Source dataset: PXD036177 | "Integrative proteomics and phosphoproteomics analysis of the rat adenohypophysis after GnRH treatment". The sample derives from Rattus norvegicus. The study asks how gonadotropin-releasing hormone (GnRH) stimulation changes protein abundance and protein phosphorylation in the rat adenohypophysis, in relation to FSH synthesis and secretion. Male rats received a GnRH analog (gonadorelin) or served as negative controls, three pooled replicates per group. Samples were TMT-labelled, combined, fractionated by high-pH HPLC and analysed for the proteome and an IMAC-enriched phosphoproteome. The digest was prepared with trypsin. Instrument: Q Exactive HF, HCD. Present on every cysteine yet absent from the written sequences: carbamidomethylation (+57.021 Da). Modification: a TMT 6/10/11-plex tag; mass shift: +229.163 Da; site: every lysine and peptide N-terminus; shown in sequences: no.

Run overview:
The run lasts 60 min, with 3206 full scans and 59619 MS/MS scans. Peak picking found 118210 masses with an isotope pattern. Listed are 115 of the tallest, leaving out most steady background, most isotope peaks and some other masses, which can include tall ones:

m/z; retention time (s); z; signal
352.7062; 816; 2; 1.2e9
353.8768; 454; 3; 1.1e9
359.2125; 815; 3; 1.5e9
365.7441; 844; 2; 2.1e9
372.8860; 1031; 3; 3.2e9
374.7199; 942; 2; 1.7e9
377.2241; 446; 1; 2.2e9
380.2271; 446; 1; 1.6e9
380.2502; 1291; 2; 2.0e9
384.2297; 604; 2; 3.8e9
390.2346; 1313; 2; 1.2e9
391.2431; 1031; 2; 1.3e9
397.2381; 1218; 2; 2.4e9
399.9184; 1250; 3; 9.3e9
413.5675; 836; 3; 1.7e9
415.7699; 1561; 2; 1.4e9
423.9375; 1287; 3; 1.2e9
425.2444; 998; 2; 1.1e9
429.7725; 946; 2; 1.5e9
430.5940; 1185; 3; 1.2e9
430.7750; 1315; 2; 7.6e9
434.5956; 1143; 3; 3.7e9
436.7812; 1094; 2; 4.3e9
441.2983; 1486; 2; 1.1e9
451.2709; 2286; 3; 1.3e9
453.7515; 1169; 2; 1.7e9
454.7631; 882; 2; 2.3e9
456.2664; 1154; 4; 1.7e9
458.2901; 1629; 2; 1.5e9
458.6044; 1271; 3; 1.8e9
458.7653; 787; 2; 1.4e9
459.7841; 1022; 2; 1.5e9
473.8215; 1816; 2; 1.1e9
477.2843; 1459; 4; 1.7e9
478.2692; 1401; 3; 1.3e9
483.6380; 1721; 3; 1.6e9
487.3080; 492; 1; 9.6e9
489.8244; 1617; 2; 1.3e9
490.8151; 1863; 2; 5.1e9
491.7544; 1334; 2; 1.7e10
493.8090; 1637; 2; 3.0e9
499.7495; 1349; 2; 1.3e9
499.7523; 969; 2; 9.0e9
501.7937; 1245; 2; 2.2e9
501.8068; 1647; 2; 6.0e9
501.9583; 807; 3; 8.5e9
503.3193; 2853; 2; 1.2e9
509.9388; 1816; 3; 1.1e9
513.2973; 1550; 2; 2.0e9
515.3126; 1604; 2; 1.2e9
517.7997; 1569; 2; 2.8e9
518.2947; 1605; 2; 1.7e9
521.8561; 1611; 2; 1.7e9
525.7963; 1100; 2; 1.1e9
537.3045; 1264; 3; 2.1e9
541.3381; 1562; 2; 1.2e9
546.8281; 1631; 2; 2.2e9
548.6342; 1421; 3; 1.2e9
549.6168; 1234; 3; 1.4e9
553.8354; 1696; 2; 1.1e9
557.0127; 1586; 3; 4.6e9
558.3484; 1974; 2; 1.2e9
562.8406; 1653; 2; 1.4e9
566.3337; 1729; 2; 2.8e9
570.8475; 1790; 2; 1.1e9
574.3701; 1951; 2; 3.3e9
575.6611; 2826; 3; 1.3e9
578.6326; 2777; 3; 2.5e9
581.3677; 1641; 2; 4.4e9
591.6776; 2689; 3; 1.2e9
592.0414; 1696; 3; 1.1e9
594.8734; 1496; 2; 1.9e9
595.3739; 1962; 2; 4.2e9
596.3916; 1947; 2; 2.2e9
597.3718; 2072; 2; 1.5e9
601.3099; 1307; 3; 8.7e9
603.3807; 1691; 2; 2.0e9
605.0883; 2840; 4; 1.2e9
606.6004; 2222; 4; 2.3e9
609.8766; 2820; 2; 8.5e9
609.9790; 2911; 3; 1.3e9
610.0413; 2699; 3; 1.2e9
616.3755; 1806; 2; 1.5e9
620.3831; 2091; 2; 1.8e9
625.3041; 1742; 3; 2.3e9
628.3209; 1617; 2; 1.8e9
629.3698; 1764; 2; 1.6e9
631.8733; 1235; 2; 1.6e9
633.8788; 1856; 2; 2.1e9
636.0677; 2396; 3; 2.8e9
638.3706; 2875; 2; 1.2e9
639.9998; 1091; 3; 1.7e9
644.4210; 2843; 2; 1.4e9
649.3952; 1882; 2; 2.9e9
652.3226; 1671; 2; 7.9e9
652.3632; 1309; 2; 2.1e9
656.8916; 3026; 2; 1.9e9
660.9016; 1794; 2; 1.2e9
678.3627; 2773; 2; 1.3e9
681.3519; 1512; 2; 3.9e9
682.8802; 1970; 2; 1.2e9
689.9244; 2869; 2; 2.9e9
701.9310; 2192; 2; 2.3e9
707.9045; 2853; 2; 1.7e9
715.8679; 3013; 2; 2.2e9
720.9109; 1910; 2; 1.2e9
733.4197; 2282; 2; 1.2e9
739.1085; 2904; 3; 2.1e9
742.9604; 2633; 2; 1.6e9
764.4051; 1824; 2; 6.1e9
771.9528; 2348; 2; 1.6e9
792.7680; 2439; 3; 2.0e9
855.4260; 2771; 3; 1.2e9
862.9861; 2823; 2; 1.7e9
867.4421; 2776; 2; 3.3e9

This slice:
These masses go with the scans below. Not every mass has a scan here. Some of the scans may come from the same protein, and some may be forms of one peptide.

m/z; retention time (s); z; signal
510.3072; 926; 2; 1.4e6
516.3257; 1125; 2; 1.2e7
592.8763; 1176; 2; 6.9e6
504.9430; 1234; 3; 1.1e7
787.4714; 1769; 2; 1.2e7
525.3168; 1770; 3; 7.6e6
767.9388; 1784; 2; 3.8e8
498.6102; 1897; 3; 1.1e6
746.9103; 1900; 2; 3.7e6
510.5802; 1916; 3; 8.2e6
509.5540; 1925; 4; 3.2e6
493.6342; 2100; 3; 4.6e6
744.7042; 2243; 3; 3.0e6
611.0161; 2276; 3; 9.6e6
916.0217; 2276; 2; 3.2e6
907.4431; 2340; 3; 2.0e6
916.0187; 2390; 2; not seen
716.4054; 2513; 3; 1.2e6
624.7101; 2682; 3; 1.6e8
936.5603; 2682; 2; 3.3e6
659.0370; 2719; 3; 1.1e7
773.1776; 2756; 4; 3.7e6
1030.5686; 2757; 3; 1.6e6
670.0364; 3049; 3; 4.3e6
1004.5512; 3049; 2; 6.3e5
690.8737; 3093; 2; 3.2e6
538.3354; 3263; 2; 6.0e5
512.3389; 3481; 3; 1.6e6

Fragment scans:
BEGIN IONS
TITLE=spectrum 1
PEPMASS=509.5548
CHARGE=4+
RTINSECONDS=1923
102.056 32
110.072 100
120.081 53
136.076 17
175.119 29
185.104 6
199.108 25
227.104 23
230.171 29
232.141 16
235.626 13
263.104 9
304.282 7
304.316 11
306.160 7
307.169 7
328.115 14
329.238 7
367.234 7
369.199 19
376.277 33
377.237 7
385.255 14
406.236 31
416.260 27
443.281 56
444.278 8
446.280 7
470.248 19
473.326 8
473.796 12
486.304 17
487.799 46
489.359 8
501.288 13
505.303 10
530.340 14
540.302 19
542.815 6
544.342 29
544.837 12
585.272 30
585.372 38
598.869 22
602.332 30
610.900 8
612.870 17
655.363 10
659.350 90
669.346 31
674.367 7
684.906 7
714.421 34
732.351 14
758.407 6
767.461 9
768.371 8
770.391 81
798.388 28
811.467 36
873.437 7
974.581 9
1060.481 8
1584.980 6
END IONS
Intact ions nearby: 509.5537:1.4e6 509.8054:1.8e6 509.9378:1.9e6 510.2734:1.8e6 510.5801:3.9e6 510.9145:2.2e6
Identified fragments:
175.12 y1 +R
385.26 y3 +PL
486.30 y4 +T
585.37 y5 +V
714.42 y6 +E
811.47 y7 +P
406.24 y7^2
974.58 b4
487.80 b4^2
544.34 b5^2 +I
612.87 b6^2 +H
659.35 y11-NH3^2
505.30 precursor-NH3^4
102.06 Imm-E
110.07 Imm-H
230.17 cleaved tag
Likeliest peptide: KNLCIHPEVTPLR
Reliability: 0.99
From: DNA 5'-3' helicase (Ercc2, A0A8I6AH26)

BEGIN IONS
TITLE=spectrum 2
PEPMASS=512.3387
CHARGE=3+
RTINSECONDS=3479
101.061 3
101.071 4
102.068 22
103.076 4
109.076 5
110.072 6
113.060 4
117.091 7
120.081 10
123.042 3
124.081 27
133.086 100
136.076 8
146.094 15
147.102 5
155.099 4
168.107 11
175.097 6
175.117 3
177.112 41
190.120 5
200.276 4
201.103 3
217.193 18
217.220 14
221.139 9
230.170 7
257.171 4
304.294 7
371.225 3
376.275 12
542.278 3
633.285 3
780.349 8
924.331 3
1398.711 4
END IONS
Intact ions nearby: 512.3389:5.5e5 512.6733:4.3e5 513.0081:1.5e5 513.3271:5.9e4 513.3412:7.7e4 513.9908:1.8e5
Identified fragments: none
Likeliest peptide: unassigned

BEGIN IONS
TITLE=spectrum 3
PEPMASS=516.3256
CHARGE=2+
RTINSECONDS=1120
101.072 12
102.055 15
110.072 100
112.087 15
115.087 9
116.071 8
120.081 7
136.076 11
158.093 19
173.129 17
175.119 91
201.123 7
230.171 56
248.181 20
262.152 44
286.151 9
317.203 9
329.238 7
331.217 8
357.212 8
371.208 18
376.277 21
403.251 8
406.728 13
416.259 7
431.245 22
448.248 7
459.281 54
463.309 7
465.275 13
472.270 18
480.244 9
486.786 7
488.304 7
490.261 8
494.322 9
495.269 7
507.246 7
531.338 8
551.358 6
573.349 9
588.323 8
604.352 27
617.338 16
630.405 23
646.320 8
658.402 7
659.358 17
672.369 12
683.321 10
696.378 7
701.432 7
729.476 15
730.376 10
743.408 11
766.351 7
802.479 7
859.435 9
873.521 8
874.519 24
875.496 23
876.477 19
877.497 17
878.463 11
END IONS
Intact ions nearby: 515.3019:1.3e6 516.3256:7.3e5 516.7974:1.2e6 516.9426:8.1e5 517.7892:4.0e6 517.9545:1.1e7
Identified fragments:
175.12 y1 +R
701.43 y6
331.22 b1 +T
531.34 b3 +VT
630.41 b4 +V
729.48 b5 +V
158.09 y1-NH3
286.15 y2-NH3
101.07 Imm-Q
112.09 Imm-R-NH3
230.17 cleaved tag
Likeliest peptide: TVTVVQR
Reliability: 0.95
From: Pre-mRNA-splicing factor RBM22 (Rbm22, Q4V7D7)

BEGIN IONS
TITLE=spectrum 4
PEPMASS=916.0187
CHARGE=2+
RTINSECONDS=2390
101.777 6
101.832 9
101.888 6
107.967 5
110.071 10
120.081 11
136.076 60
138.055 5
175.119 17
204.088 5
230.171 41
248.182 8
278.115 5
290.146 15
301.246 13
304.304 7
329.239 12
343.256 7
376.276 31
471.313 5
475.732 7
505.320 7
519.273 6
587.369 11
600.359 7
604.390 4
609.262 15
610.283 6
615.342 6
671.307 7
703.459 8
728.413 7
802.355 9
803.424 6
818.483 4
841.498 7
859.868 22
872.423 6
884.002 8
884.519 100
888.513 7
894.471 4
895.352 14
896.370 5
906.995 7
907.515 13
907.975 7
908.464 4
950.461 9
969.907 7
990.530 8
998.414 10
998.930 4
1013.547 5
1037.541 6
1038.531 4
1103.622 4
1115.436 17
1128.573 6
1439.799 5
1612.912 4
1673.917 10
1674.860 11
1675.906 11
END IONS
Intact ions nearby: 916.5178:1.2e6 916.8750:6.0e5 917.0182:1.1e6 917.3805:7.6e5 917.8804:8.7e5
Identified fragments:
376.28 y1 +K
505.32 y2 +E
604.39 y3 +V
703.46 y4 +V
818.48 y5 +D
990.53 y7 +GN[Deamidated]
1103.62 y8 +L
343.26 b1 +L
471.31 b2 +Q
600.36 b3 +E
728.41 b4 +Q
841.50 b5 +L
1013.55 b7 +GN[Deamidated]
1128.57 b8 +D
230.17 cleaved tag
Likeliest peptide: LQEQLGN[Deamidated]DVVEK
Reliability: 0.98
From: Phosphomannomutase (Pmm2, B5DF46)

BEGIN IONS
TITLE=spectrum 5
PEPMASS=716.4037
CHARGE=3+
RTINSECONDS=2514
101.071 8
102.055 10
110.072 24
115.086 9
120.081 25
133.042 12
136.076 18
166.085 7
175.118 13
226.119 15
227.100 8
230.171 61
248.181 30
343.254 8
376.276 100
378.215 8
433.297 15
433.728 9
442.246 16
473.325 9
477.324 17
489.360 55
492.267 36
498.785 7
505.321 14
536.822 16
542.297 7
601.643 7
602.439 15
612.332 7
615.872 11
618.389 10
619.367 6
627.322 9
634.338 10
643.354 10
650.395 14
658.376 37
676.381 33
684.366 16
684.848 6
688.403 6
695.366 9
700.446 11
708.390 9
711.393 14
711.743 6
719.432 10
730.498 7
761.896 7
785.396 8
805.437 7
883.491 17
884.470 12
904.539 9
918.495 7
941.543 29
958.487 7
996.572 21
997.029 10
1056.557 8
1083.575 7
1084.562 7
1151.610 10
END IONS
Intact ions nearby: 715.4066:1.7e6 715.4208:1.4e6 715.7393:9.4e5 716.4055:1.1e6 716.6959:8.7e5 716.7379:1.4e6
Identified fragments:
376.28 y1 +K
489.36 y2 +L
602.44 y3 +L
730.50 y4 +Q
1151.61 y8
343.25 b1 +L
658.38 b4 +SNN
883.49 b6 +PQ
996.57 b7 +L
101.07 Imm-Q
133.04 Imm-C(cam)
230.17 cleaved tag
Likeliest peptide: LSNNPQLSCSSQLLK
Reliability: 0.99
From: Ubinuclein-2 (Ubn2, D4A666)

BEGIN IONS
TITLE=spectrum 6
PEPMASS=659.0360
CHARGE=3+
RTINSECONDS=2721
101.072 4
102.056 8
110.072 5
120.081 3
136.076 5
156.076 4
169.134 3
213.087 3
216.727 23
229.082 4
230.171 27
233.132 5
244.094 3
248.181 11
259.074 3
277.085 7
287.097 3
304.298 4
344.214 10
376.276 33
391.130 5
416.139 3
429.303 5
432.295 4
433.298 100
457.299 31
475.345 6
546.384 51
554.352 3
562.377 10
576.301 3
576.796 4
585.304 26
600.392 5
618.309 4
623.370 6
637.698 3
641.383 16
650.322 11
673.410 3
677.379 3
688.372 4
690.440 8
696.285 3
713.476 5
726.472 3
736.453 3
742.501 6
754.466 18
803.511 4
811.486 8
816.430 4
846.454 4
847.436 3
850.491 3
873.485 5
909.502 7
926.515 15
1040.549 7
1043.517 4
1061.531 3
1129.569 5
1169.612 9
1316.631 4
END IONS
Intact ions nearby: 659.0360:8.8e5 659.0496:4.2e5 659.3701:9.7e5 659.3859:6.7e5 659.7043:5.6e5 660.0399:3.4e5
Identified fragments:
376.28 y1 +K
433.30 y2 +G
546.38 y3 +I
344.21 b1 +N
457.30 b2 +L
554.35 b3 +P
641.38 b4 +S
754.47 b5 +L
811.49 b6 +G
926.52 b7 +D
1040.55 b8 +N
1169.61 b9 +E
1316.63 b10 +M[Oxidation]
742.50 y5-CH4SO
623.37 b4-H2O
736.45 b5-H2O
909.50 b7-NH3
429.30 a2
726.47 a5
244.09 int. NE
259.07 int. EM[Oxidation]-H2O
277.09 int. EM[Oxidation]
287.10 int. GDN
391.13 int. NEM[Oxidation]
416.14 int. GDNE
102.06 Imm-E
230.17 cleaved tag
Likeliest peptide: NLPSLGDNEM[Oxidation]LIGK
Reliability: 0.99
From: Solute carrier family 7, member 14 (Slc7a14, D3ZSU3)

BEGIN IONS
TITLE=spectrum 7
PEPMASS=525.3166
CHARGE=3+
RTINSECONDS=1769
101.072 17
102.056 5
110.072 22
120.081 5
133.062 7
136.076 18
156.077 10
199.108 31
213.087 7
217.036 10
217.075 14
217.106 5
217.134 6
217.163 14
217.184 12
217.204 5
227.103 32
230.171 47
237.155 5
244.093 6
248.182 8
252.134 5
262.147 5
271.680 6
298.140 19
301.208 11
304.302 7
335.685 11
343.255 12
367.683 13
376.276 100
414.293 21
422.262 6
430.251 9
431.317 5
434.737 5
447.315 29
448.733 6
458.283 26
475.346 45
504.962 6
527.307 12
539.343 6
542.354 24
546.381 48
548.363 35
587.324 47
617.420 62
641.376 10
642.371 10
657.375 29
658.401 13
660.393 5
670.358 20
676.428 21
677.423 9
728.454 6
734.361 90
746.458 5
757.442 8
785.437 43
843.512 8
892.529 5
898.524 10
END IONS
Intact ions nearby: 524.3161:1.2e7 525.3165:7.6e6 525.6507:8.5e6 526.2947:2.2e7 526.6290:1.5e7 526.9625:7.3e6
Identified fragments:
376.28 y1 +K
447.32 y2 +A
548.36 y3 +T
676.43 y4 +Q
301.21 b1 +A
414.29 b2 +L
542.35 b3 +Q
657.38 b4 +D
785.44 b5 +Q
898.52 b6 +I
757.44 a5
101.07 Imm-Q
230.17 cleaved tag
Likeliest peptide: ALQDQIQTAK
Reliability: 0.99
From: a variant or close relative of GRIP1-associated protein 1 (Gripap1, Q9JHZ4)

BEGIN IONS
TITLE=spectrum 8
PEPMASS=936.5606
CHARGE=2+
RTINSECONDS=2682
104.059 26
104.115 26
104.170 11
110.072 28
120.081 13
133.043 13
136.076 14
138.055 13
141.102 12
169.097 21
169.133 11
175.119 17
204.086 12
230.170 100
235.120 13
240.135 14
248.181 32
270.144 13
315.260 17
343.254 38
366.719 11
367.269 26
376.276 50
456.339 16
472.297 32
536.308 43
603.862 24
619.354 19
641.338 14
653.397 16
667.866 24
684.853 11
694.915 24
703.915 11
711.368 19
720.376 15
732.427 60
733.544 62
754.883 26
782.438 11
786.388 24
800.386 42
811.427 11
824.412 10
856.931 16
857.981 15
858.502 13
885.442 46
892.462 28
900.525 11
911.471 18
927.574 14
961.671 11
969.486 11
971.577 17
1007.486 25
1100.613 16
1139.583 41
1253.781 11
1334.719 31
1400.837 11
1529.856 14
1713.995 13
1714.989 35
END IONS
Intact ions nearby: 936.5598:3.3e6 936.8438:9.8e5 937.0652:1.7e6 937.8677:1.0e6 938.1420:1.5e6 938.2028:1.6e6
Identified fragments:
376.28 y1 +K
733.54 y2 +K
1400.84 y7
1529.86 y8 +E
343.25 b1 +I
472.30 b2 +E
619.35 b3 +F
782.44 b4 +Y
911.47 b5 +E
1139.58 b7 +LD
315.26 a1
120.08 Imm-F
136.08 Imm-Y
230.17 cleaved tag
Likeliest peptide: IEFYELDKK
Reliability: 0.99
From: Phosphomannomutase (Pmm2, B5DF46)

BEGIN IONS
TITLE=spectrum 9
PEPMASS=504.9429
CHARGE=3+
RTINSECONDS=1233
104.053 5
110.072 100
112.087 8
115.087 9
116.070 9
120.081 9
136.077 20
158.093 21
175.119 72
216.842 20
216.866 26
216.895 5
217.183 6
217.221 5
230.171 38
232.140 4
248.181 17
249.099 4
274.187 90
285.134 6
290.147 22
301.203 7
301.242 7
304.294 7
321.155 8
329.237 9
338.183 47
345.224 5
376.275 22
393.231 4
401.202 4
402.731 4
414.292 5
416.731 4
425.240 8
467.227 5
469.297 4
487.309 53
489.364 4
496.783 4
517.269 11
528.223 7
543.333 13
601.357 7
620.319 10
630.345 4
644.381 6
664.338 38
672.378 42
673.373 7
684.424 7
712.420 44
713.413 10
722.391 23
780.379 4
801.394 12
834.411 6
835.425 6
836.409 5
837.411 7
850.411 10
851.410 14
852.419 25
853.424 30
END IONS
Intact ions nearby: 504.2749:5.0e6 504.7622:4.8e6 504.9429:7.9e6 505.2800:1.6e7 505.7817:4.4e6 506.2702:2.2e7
Identified fragments:
175.12 y1 +R
274.19 y2 +V
517.27 y4 +QD
664.34 y5 +F
801.39 y6 +H
401.20 y6^2
329.24 b1 +V
487.31 b3 +TG
712.42 b5 +PQ
425.24 b6^2 +H
620.32 b9^2 +FQD
158.09 y1-NH3
469.30 b3-H2O
416.73 b6-NH3^2
301.24 a1
684.42 a5
285.13 int. HF
110.07 Imm-H
112.09 Imm-R-NH3
120.08 Imm-F
230.17 cleaved tag
Likeliest peptide: VTGPQHFQDVR
Reliability: 0.99
From: NADPH-dependent diflavin oxidoreductase 1 (Ndor1, D4ABT4)

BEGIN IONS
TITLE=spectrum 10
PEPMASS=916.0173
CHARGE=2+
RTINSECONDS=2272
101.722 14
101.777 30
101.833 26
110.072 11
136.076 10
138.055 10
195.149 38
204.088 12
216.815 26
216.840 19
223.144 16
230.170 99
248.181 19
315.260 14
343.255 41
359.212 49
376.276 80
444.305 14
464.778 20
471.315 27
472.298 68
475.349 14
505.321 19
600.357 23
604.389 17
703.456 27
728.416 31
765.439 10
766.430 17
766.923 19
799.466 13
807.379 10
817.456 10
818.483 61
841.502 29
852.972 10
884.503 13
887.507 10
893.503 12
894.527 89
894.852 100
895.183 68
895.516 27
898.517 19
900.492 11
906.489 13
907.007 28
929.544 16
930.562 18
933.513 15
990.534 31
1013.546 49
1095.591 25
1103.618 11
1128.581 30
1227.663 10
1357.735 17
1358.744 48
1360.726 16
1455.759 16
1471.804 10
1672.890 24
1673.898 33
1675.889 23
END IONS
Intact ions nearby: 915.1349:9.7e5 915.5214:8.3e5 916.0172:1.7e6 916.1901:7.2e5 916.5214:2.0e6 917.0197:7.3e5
The same precursor as scan 4, but 2 min earlier. Recurring here: that scan's b8, y1, y2, y3, y4, y5, y7 and y8.
Identified fragments:
376.28 y1 +K
505.32 y2 +E
604.39 y3 +V
703.46 y4 +V
818.48 y5 +D
933.51 y6 +N[Deamidated]
990.53 y7 +G
1103.62 y8 +L
1360.73 y10 +EQ
343.26 b1 +L
471.32 b2 +Q
600.36 b3 +E
728.42 b4 +Q
841.50 b5 +L
898.52 b6 +G
1013.55 b7 +N[Deamidated]
1128.58 b8 +D
1455.76 b11 +VVE
315.26 a1
907.01 precursor-H2O^2
230.17 cleaved tag
Likeliest peptide: LQEQLGN[Deamidated]DVVEK
Reliability: 0.99
From: Phosphomannomutase (Pmm2, B5DF46)

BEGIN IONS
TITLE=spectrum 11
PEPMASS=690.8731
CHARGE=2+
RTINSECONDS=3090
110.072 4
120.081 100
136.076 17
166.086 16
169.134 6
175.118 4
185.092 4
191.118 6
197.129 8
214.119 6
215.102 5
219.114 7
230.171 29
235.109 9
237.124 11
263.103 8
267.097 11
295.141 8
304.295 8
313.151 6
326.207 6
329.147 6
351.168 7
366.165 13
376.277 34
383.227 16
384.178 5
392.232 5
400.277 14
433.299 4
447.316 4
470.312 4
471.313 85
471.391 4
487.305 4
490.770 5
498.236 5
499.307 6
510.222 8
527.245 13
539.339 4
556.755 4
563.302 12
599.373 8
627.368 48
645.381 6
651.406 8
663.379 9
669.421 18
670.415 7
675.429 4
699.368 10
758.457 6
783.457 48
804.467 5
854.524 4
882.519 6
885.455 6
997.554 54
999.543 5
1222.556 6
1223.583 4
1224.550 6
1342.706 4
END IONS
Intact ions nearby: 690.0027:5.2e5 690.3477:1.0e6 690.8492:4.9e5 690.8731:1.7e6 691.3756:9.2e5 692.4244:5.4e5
Identified fragments:
166.09 y1 +F
237.12 y2 +A
400.28 b2 +GL
471.31 b3 +A
669.42 b5 +PT
783.46 b6 +N
882.52 b7 +V
997.55 b8 +D
219.11 y2-H2O
651.41 b5-H2O
214.12 int. NV
215.10 int. VD
235.11 int. DF-CO
263.10 int. DF
295.14 int. PTN-H2O
313.15 int. PTN
329.15 int. NVD
383.23 int. LAPT
527.25 int. PTNVD
120.08 Imm-F
230.17 cleaved tag
Likeliest peptide: GLAPTNVDFAF
Reliability: 0.99
From: Corticosteroid-binding globulin (Serpina6, P31211)

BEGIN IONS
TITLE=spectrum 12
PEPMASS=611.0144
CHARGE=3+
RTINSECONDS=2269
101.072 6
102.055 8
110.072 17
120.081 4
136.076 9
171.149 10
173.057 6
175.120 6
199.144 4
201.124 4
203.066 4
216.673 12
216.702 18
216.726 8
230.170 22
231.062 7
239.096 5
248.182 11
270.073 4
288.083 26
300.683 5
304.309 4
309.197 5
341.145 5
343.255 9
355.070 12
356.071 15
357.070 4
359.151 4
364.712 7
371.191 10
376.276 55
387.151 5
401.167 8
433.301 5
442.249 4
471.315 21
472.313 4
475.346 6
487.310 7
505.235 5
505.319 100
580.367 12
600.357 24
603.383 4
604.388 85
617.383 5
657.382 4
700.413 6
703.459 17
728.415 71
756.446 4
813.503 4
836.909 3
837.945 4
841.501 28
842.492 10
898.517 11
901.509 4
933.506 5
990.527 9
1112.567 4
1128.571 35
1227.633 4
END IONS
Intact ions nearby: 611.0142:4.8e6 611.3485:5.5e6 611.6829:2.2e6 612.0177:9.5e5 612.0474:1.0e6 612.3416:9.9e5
The same neutral mass as scan 10, at another charge and at about the same time. Recurring here: scan 10's b6, b8, y1, y2, y3, y4, y6 and y7.
Identified fragments:
376.28 y1 +K
505.32 y2 +E
604.39 y3 +V
703.46 y4 +V
933.51 y6 +N[Deamidated]D
990.53 y7 +G
343.26 b1 +L
471.32 b2 +Q
600.36 b3 +E
728.42 b4 +Q
841.50 b5 +L
898.52 b6 +G
1128.57 b8 +N[Deamidated]D
1227.63 b9 +V
487.31 y2-H2O
813.50 a5
171.15 int. VV-CO
173.06 int. GN[Deamidated]
199.14 int. VV
203.07 int. N[Deamidated]D-CO
231.06 int. N[Deamidated]D
288.08 int. GN[Deamidated]D
371.19 int. EQL
387.15 int. GN[Deamidated]DV
401.17 int. LGN[Deamidated]D
101.07 Imm-Q
102.06 Imm-E
230.17 cleaved tag
Likeliest peptide: LQEQLGN[Deamidated]DVVEK
Reliability: 0.95
From: Phosphomannomutase (Pmm2, B5DF46)

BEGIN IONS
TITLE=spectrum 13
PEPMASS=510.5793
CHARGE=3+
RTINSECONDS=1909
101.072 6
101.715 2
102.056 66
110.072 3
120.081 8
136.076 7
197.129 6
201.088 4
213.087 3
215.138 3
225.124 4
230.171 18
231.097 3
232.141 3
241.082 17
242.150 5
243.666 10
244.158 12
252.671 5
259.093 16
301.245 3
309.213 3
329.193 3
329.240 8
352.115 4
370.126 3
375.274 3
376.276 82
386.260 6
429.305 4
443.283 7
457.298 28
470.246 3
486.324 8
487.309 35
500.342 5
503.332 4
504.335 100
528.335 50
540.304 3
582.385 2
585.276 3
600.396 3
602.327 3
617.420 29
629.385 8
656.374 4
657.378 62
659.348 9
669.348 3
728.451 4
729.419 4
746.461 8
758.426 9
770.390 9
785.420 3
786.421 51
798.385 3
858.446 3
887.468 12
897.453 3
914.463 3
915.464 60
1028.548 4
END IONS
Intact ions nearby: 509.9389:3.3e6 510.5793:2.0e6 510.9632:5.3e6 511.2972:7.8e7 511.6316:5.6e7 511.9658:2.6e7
Identified fragments:
232.14 y2 +GR
470.25 y4 +TH
585.28 y5 +D
540.30 b2 +FY
669.35 b3 +E
798.39 b4 +E
770.39 a4
102.06 Imm-E
110.07 Imm-H
120.08 Imm-F
136.08 Imm-Y
230.17 cleaved tag
Likeliest peptide: FYEEFDTHGR
Reliability: 0.90
From: DNA 5'-3' helicase (Ercc2, A0A8I6AH26)

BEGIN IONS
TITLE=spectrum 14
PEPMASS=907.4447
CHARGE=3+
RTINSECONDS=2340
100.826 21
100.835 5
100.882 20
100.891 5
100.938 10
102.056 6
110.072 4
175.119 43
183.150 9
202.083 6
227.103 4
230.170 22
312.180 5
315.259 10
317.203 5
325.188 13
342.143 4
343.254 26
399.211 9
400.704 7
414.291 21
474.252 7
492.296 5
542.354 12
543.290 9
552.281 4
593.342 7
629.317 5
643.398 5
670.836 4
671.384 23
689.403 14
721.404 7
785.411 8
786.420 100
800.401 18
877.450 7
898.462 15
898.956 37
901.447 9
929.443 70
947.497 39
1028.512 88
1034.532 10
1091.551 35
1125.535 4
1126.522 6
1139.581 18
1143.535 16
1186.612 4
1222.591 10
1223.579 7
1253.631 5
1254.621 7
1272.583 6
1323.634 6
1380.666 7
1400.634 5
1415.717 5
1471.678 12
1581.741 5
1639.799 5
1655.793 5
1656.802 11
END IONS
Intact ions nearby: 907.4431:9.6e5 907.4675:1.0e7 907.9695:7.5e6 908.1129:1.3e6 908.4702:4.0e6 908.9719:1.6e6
Identified fragments:
175.12 y1 +R
492.30 y4 +GFI
593.34 y5 +T
721.40 y6 +Q
947.50 y8 +PE
474.25 y8^2
1034.53 y9 +S
1091.55 y10 +G
1222.59 y11 +M
1323.63 y12 +T
1380.67 y13 +G
1581.74 y15 +NS
317.20 b1 +S
800.40 b5
929.44 b6 +E
1139.58 b8 +PI
1253.63 b9 +N
901.45 a6
325.19 int. PIN
102.06 Imm-E
230.17 cleaved tag
Likeliest peptide: SPEQEEPINSGTMGSPEQTGFIR
Reliability: 0.99
From: Poly [ADP-ribose] polymerase (Parp10, A0A8I6AH37)

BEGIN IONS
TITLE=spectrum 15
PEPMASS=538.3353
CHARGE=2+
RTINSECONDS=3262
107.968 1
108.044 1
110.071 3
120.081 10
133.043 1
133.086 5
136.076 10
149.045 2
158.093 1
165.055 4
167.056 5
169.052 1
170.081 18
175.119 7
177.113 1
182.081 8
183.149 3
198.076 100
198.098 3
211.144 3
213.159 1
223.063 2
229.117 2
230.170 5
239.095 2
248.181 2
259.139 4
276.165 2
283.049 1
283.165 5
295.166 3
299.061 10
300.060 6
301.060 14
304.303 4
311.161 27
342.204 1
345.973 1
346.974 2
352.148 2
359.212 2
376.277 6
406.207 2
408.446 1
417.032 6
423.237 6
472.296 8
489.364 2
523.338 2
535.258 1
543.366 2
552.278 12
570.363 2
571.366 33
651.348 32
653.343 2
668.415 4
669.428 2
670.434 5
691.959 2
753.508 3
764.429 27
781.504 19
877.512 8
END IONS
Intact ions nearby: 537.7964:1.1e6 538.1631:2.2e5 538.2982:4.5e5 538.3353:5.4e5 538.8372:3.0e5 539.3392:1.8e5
Identified fragments:
182.08 y1 +Y
295.17 y2 +L
359.21 b1 +E
472.30 b2 +L
571.37 b3 +V
668.42 b4 +P
781.50 b5 +L
543.37 a3
753.51 a5
136.08 Imm-Y
230.17 cleaved tag
Likeliest peptide: ELVPLLY
Reliability: 0.98
From: Vir like m6A methyltransferase associated (Virma, D3ZKC9)

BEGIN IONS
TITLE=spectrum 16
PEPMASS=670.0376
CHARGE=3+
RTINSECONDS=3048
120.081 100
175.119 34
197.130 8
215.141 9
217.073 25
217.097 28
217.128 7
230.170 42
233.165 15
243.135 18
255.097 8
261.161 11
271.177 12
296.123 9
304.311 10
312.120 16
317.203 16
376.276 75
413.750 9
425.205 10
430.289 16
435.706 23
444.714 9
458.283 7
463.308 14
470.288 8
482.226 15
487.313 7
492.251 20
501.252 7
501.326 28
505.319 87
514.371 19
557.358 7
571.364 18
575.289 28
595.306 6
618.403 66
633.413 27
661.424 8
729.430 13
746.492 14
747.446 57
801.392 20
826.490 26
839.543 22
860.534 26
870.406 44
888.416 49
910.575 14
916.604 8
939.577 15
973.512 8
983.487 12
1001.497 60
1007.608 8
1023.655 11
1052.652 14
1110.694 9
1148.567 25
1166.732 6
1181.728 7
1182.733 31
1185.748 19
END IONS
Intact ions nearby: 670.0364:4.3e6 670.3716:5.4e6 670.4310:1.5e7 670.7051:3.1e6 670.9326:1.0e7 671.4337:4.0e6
Identified fragments:
376.28 y1 +K
505.32 y2 +E
618.40 y3 +L
747.45 y4 +E
860.53 y5 +L
1007.61 y6 +F
575.29 b3 +EES
801.39 b5 +PE
888.42 b6 +S
1001.50 b7 +L
1148.57 b8 +F
487.31 y2-H2O
729.43 y4-H2O
870.41 b6-H2O
983.49 b7-H2O
215.14 int. LE-CO
233.17 int. LF-CO
243.14 int. LE
261.16 int. LF
120.08 Imm-F
230.17 cleaved tag
Likeliest peptide: EESPESLFLELEK
Reliability: 0.99
From: Vir like m6A methyltransferase associated (Virma, D3ZKC9)
Likely interfering peptide: SLAPVELLLR [z=2] - y1 175.12, b2 430.29, b3 501.33, y4 514.37, b6 826.49, y8 910.58, b7 939.58, y9 1023.66, b8 1052.65

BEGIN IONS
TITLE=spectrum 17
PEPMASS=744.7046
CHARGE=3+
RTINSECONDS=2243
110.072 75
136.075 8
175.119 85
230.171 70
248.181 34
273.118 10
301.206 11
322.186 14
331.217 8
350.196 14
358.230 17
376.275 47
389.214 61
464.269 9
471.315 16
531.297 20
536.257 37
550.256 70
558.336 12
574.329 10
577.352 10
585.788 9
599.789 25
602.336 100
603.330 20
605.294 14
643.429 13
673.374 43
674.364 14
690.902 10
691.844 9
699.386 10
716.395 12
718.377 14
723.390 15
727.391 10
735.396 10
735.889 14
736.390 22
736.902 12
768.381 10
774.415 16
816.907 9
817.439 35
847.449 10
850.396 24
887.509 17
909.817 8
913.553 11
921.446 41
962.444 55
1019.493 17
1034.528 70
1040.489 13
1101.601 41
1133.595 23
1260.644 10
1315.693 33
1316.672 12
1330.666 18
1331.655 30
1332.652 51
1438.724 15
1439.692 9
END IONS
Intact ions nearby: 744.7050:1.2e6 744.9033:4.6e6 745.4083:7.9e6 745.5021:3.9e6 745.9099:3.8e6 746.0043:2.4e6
Identified fragments:
175.12 y1 +R
322.19 y2 +F
921.45 y8
1034.53 y9 +I
1133.60 y10 +V
605.29 b4
718.38 b5 +I
962.44 b7 +ED
550.26 b8^2 +H
599.79 b9^2 +V
691.84 b11^2 +IA
768.38 b13-H2O^2
110.07 Imm-H
230.17 cleaved tag
Likeliest peptide: SGCAIEDHVIAGNVEEFR
Reliability: 0.99
From: Cysteine protease (Atg4c, F1M3M0)

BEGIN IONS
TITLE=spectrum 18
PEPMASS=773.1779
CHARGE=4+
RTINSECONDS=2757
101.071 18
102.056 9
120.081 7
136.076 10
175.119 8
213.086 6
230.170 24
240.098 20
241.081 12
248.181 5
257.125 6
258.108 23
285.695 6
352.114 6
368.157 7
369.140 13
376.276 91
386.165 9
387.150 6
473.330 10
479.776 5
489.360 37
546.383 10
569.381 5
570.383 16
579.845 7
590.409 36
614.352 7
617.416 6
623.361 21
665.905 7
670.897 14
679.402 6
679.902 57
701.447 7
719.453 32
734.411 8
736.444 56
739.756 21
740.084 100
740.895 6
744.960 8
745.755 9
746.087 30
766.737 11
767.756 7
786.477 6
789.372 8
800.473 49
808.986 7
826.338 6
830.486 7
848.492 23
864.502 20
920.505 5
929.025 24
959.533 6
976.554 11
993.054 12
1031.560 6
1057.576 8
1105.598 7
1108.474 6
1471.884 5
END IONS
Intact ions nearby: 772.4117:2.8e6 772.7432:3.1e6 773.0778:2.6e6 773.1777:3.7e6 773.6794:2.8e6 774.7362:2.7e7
Identified fragments:
376.28 y1 +K
489.36 y2 +L
590.41 y3 +T
719.45 y4 +E
848.49 y5 +E
976.55 y6 +Q
1105.60 y7 +E
579.85 b6^2
623.36 b7^2 +S
679.90 b8^2 +L
1471.88 b9 +L
736.44 b9^2
800.47 b10^2 +Q
864.50 b11^2 +Q
929.03 b12^2 +E
993.05 b13^2 +Q
1057.58 b14^2 +E
701.45 y4-H2O
830.49 y5-H2O
959.53 y6-NH3
479.78 y6-H2O^2
614.35 b7-H2O^2
670.90 b8-H2O^2
920.51 b12-NH3^2
240.10 int. QE-H2O
257.13 int. QQ
258.11 int. QE
368.16 int. QQE-H2O
369.14 int. EQE-H2O
386.17 int. QQE
387.15 int. EQE
101.07 Imm-Q
102.06 Imm-E
230.17 cleaved tag
Likeliest peptide: LKEAEESLLQQEQEQEETLK
Reliability: 0.99
From: GRIP1-associated protein 1 (Gripap1, Q9JHZ4)

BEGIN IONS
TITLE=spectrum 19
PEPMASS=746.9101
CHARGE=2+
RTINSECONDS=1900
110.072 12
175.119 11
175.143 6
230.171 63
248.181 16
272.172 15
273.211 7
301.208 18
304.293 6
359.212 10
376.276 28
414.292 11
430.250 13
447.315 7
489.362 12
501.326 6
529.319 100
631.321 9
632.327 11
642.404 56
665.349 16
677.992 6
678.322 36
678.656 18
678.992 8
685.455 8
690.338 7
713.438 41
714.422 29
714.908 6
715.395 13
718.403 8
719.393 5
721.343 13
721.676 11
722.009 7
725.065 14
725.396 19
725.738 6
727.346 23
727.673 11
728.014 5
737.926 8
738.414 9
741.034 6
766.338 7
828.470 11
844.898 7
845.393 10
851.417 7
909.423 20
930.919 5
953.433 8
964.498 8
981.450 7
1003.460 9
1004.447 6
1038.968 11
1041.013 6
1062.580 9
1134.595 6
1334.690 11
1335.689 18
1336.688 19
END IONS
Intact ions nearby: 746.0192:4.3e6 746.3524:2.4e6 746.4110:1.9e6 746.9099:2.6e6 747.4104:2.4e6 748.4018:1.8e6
Identified fragments:
376.28 y1 +K
665.35 y3 +CE
851.42 y5 +AD
964.50 y6 +L
1134.60 y8 +GI
359.21 b1 +E
529.32 b3 +GI
642.40 b4 +L
713.44 b5 +A
828.47 b6 +D
501.33 a3
230.17 cleaved tag
Likeliest peptide: EGILADCEK
Reliability: 0.99
From: Solute carrier family 7, member 14 (Slc7a14, D3ZSU3)

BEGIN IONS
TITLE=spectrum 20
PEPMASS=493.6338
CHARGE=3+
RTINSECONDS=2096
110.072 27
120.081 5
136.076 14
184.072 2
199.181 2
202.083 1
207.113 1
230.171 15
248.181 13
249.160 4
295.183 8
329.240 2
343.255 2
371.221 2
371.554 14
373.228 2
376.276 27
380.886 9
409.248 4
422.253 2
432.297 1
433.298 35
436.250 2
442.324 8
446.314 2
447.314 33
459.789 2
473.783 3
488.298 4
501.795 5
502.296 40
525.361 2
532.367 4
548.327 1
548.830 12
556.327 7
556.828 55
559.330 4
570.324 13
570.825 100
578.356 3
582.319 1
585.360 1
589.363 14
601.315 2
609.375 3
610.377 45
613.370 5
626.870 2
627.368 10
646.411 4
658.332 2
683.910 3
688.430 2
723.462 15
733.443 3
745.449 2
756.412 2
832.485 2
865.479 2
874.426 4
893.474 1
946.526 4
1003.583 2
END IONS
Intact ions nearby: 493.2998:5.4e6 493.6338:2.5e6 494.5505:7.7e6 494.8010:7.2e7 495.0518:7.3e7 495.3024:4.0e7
Identified fragments: none
Likeliest peptide: none found
Some peaks fit a peptide that may have been co-isolated: VIM[Oxidation]VGSGGVGK [z=3] - y1 376.28, y2 433.30, b2 442.32, y3 532.37, y5 646.41, b4 688.43, y6 733.44, b5 745.45, b6 832.49, b8 946.53

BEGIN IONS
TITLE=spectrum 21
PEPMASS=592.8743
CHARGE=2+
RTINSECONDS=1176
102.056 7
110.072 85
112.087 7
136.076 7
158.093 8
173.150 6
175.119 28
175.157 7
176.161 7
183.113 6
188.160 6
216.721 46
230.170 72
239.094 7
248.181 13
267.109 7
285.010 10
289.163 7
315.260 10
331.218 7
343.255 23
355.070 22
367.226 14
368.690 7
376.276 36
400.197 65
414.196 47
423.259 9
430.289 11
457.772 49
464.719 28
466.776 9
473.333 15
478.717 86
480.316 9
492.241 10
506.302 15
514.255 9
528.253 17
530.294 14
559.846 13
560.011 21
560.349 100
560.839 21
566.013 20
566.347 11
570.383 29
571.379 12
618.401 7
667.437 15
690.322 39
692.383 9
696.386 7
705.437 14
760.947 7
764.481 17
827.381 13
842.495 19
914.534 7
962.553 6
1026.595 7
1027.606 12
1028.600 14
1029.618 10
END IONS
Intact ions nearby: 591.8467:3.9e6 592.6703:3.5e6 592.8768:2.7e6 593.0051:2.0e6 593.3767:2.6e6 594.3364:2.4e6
Identified fragments: none
Likeliest peptide: unknown

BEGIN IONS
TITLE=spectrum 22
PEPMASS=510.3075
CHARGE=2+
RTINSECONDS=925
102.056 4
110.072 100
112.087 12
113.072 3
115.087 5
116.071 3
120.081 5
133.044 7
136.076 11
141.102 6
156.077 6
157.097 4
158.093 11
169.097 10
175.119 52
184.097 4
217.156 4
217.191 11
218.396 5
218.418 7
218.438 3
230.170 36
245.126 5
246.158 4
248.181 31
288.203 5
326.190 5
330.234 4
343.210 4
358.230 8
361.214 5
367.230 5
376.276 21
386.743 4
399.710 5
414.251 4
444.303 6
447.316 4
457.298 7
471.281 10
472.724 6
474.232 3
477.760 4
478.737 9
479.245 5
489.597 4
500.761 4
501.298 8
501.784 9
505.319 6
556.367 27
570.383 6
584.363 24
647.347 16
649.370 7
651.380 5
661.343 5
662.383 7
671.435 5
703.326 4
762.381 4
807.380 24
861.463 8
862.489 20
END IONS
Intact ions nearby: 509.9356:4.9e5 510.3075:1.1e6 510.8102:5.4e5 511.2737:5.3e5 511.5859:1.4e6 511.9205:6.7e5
Identified fragments:
175.12 y1 +R
662.38 y6
358.23 b1 +Q
457.30 b2 +V
570.38 b3 +L
671.44 b4 +T
158.09 y1-NH3
245.13 y2-NH3
330.23 a1
501.30 precursor-H2O^2
112.09 Imm-R-NH3
230.17 cleaved tag
Likeliest peptide: QVLTSSR
Reliability: 0.95
From: Uncharacterized protein (C10h17orf100, A0ABK0M8Q2)

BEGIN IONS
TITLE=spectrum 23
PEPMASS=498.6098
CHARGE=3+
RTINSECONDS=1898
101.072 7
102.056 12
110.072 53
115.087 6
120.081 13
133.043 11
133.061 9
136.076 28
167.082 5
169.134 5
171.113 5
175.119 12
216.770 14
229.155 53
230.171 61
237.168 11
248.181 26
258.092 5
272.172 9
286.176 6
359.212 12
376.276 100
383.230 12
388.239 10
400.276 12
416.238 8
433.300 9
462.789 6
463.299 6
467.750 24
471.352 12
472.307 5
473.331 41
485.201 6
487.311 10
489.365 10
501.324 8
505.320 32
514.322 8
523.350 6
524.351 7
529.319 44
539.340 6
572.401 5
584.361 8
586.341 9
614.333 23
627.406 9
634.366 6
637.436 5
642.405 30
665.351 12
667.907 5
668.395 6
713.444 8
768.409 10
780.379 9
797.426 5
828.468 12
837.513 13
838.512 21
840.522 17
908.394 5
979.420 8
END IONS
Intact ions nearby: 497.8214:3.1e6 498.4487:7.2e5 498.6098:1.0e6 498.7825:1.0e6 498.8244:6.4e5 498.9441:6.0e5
Identified fragments:
376.28 y1 +K
505.32 y2 +E
665.35 y3 +C
780.38 y4 +D
359.21 b1 +E
416.24 b2 +G
529.32 b3 +I
642.41 b4 +L
713.44 b5 +A
828.47 b6 +D
487.31 y2-H2O
388.24 a2
501.32 a3
102.06 Imm-E
133.04 Imm-C(cam)
230.17 cleaved tag
Likeliest peptide: EGILADCEK with an M+1 precursor
Reliability: 0.99
From: Solute carrier family 7, member 14 (Slc7a14, D3ZSU3)

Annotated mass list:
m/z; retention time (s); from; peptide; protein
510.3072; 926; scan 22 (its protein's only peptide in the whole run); QVLTSSR; C10h17orf100 (rests on one peptide)
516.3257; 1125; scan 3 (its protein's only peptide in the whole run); TVTVVQR; Rbm22 (rests on one peptide)
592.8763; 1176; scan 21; no label; -
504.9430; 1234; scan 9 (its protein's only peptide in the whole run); VTGPQHFQDVR; Ndor1 (rests on one peptide)
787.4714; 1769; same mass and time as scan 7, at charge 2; ALQDQIQTAK; a variant or close relative of Gripap1
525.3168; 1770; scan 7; ALQDQIQTAK; a variant or close relative of Gripap1
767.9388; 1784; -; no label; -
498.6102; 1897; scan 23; EGILADCEK with an M+1 precursor; Slc7a14
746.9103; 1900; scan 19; EGILADCEK; Slc7a14
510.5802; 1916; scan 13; FYEEFDTHGR; Ercc2
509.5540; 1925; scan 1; KNLCIHPEVTPLR; Ercc2
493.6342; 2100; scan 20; no label; -
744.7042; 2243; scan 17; SGCAIEDHVIAGNVEEFR; Atg4c
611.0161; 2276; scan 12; LQEQLGN[Deamidated]DVVEK; Pmm2
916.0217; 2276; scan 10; LQEQLGN[Deamidated]DVVEK; Pmm2
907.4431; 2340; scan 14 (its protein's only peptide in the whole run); SPEQEEPINSGTMGSPEQTGFIR; Parp10 (rests on one peptide)
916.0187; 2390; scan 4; LQEQLGN[Deamidated]DVVEK; Pmm2
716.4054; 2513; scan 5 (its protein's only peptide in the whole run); LSNNPQLSCSSQLLK; Ubn2 (rests on one peptide)
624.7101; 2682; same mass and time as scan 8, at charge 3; IEFYELDKK; Pmm2
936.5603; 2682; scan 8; IEFYELDKK; Pmm2
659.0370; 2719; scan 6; NLPSLGDNEM[Oxidation]LIGK; Slc7a14
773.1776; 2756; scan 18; LKEAEESLLQQEQEQEETLK; Gripap1
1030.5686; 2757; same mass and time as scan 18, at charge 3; LKEAEESLLQQEQEQEETLK; Gripap1
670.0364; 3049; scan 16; EESPESLFLELEK; Virma
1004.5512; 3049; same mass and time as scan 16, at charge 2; EESPESLFLELEK; Virma
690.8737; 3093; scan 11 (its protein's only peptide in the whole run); GLAPTNVDFAF; Serpina6 (rests on one peptide)
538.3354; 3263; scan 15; ELVPLLY; Virma
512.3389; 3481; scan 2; no label; -

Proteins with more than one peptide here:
- Scans 1 and 13: 2 peptides of DNA 5'-3' helicase (Ercc2, A0A8I6AH26). These scans cover residues 149-161 and 193-202 of its 796 residues.
- Scans 4, 8, 10 and 12: 2 peptides of Phosphomannomutase (Pmm2, B5DF46). These scans cover residues 48-59 and 138-146 of its 242 residues.
- Scans 6, 19 and 23: 2 peptides of Solute carrier family 7, member 14 (Slc7a14, D3ZSU3). These scans cover residues 453-461 and 485-498 of its 771 residues.
- Scans 7 and 18: 2 peptides of GRIP1-associated protein 1 (Gripap1, Q9JHZ4) or of its close relatives.
- Scans 15 and 16: 2 peptides of Vir like m6A methyltransferase associated (Virma, D3ZKC9). These scans cover residues 470-476 and 1571-1583 of its 1931 residues.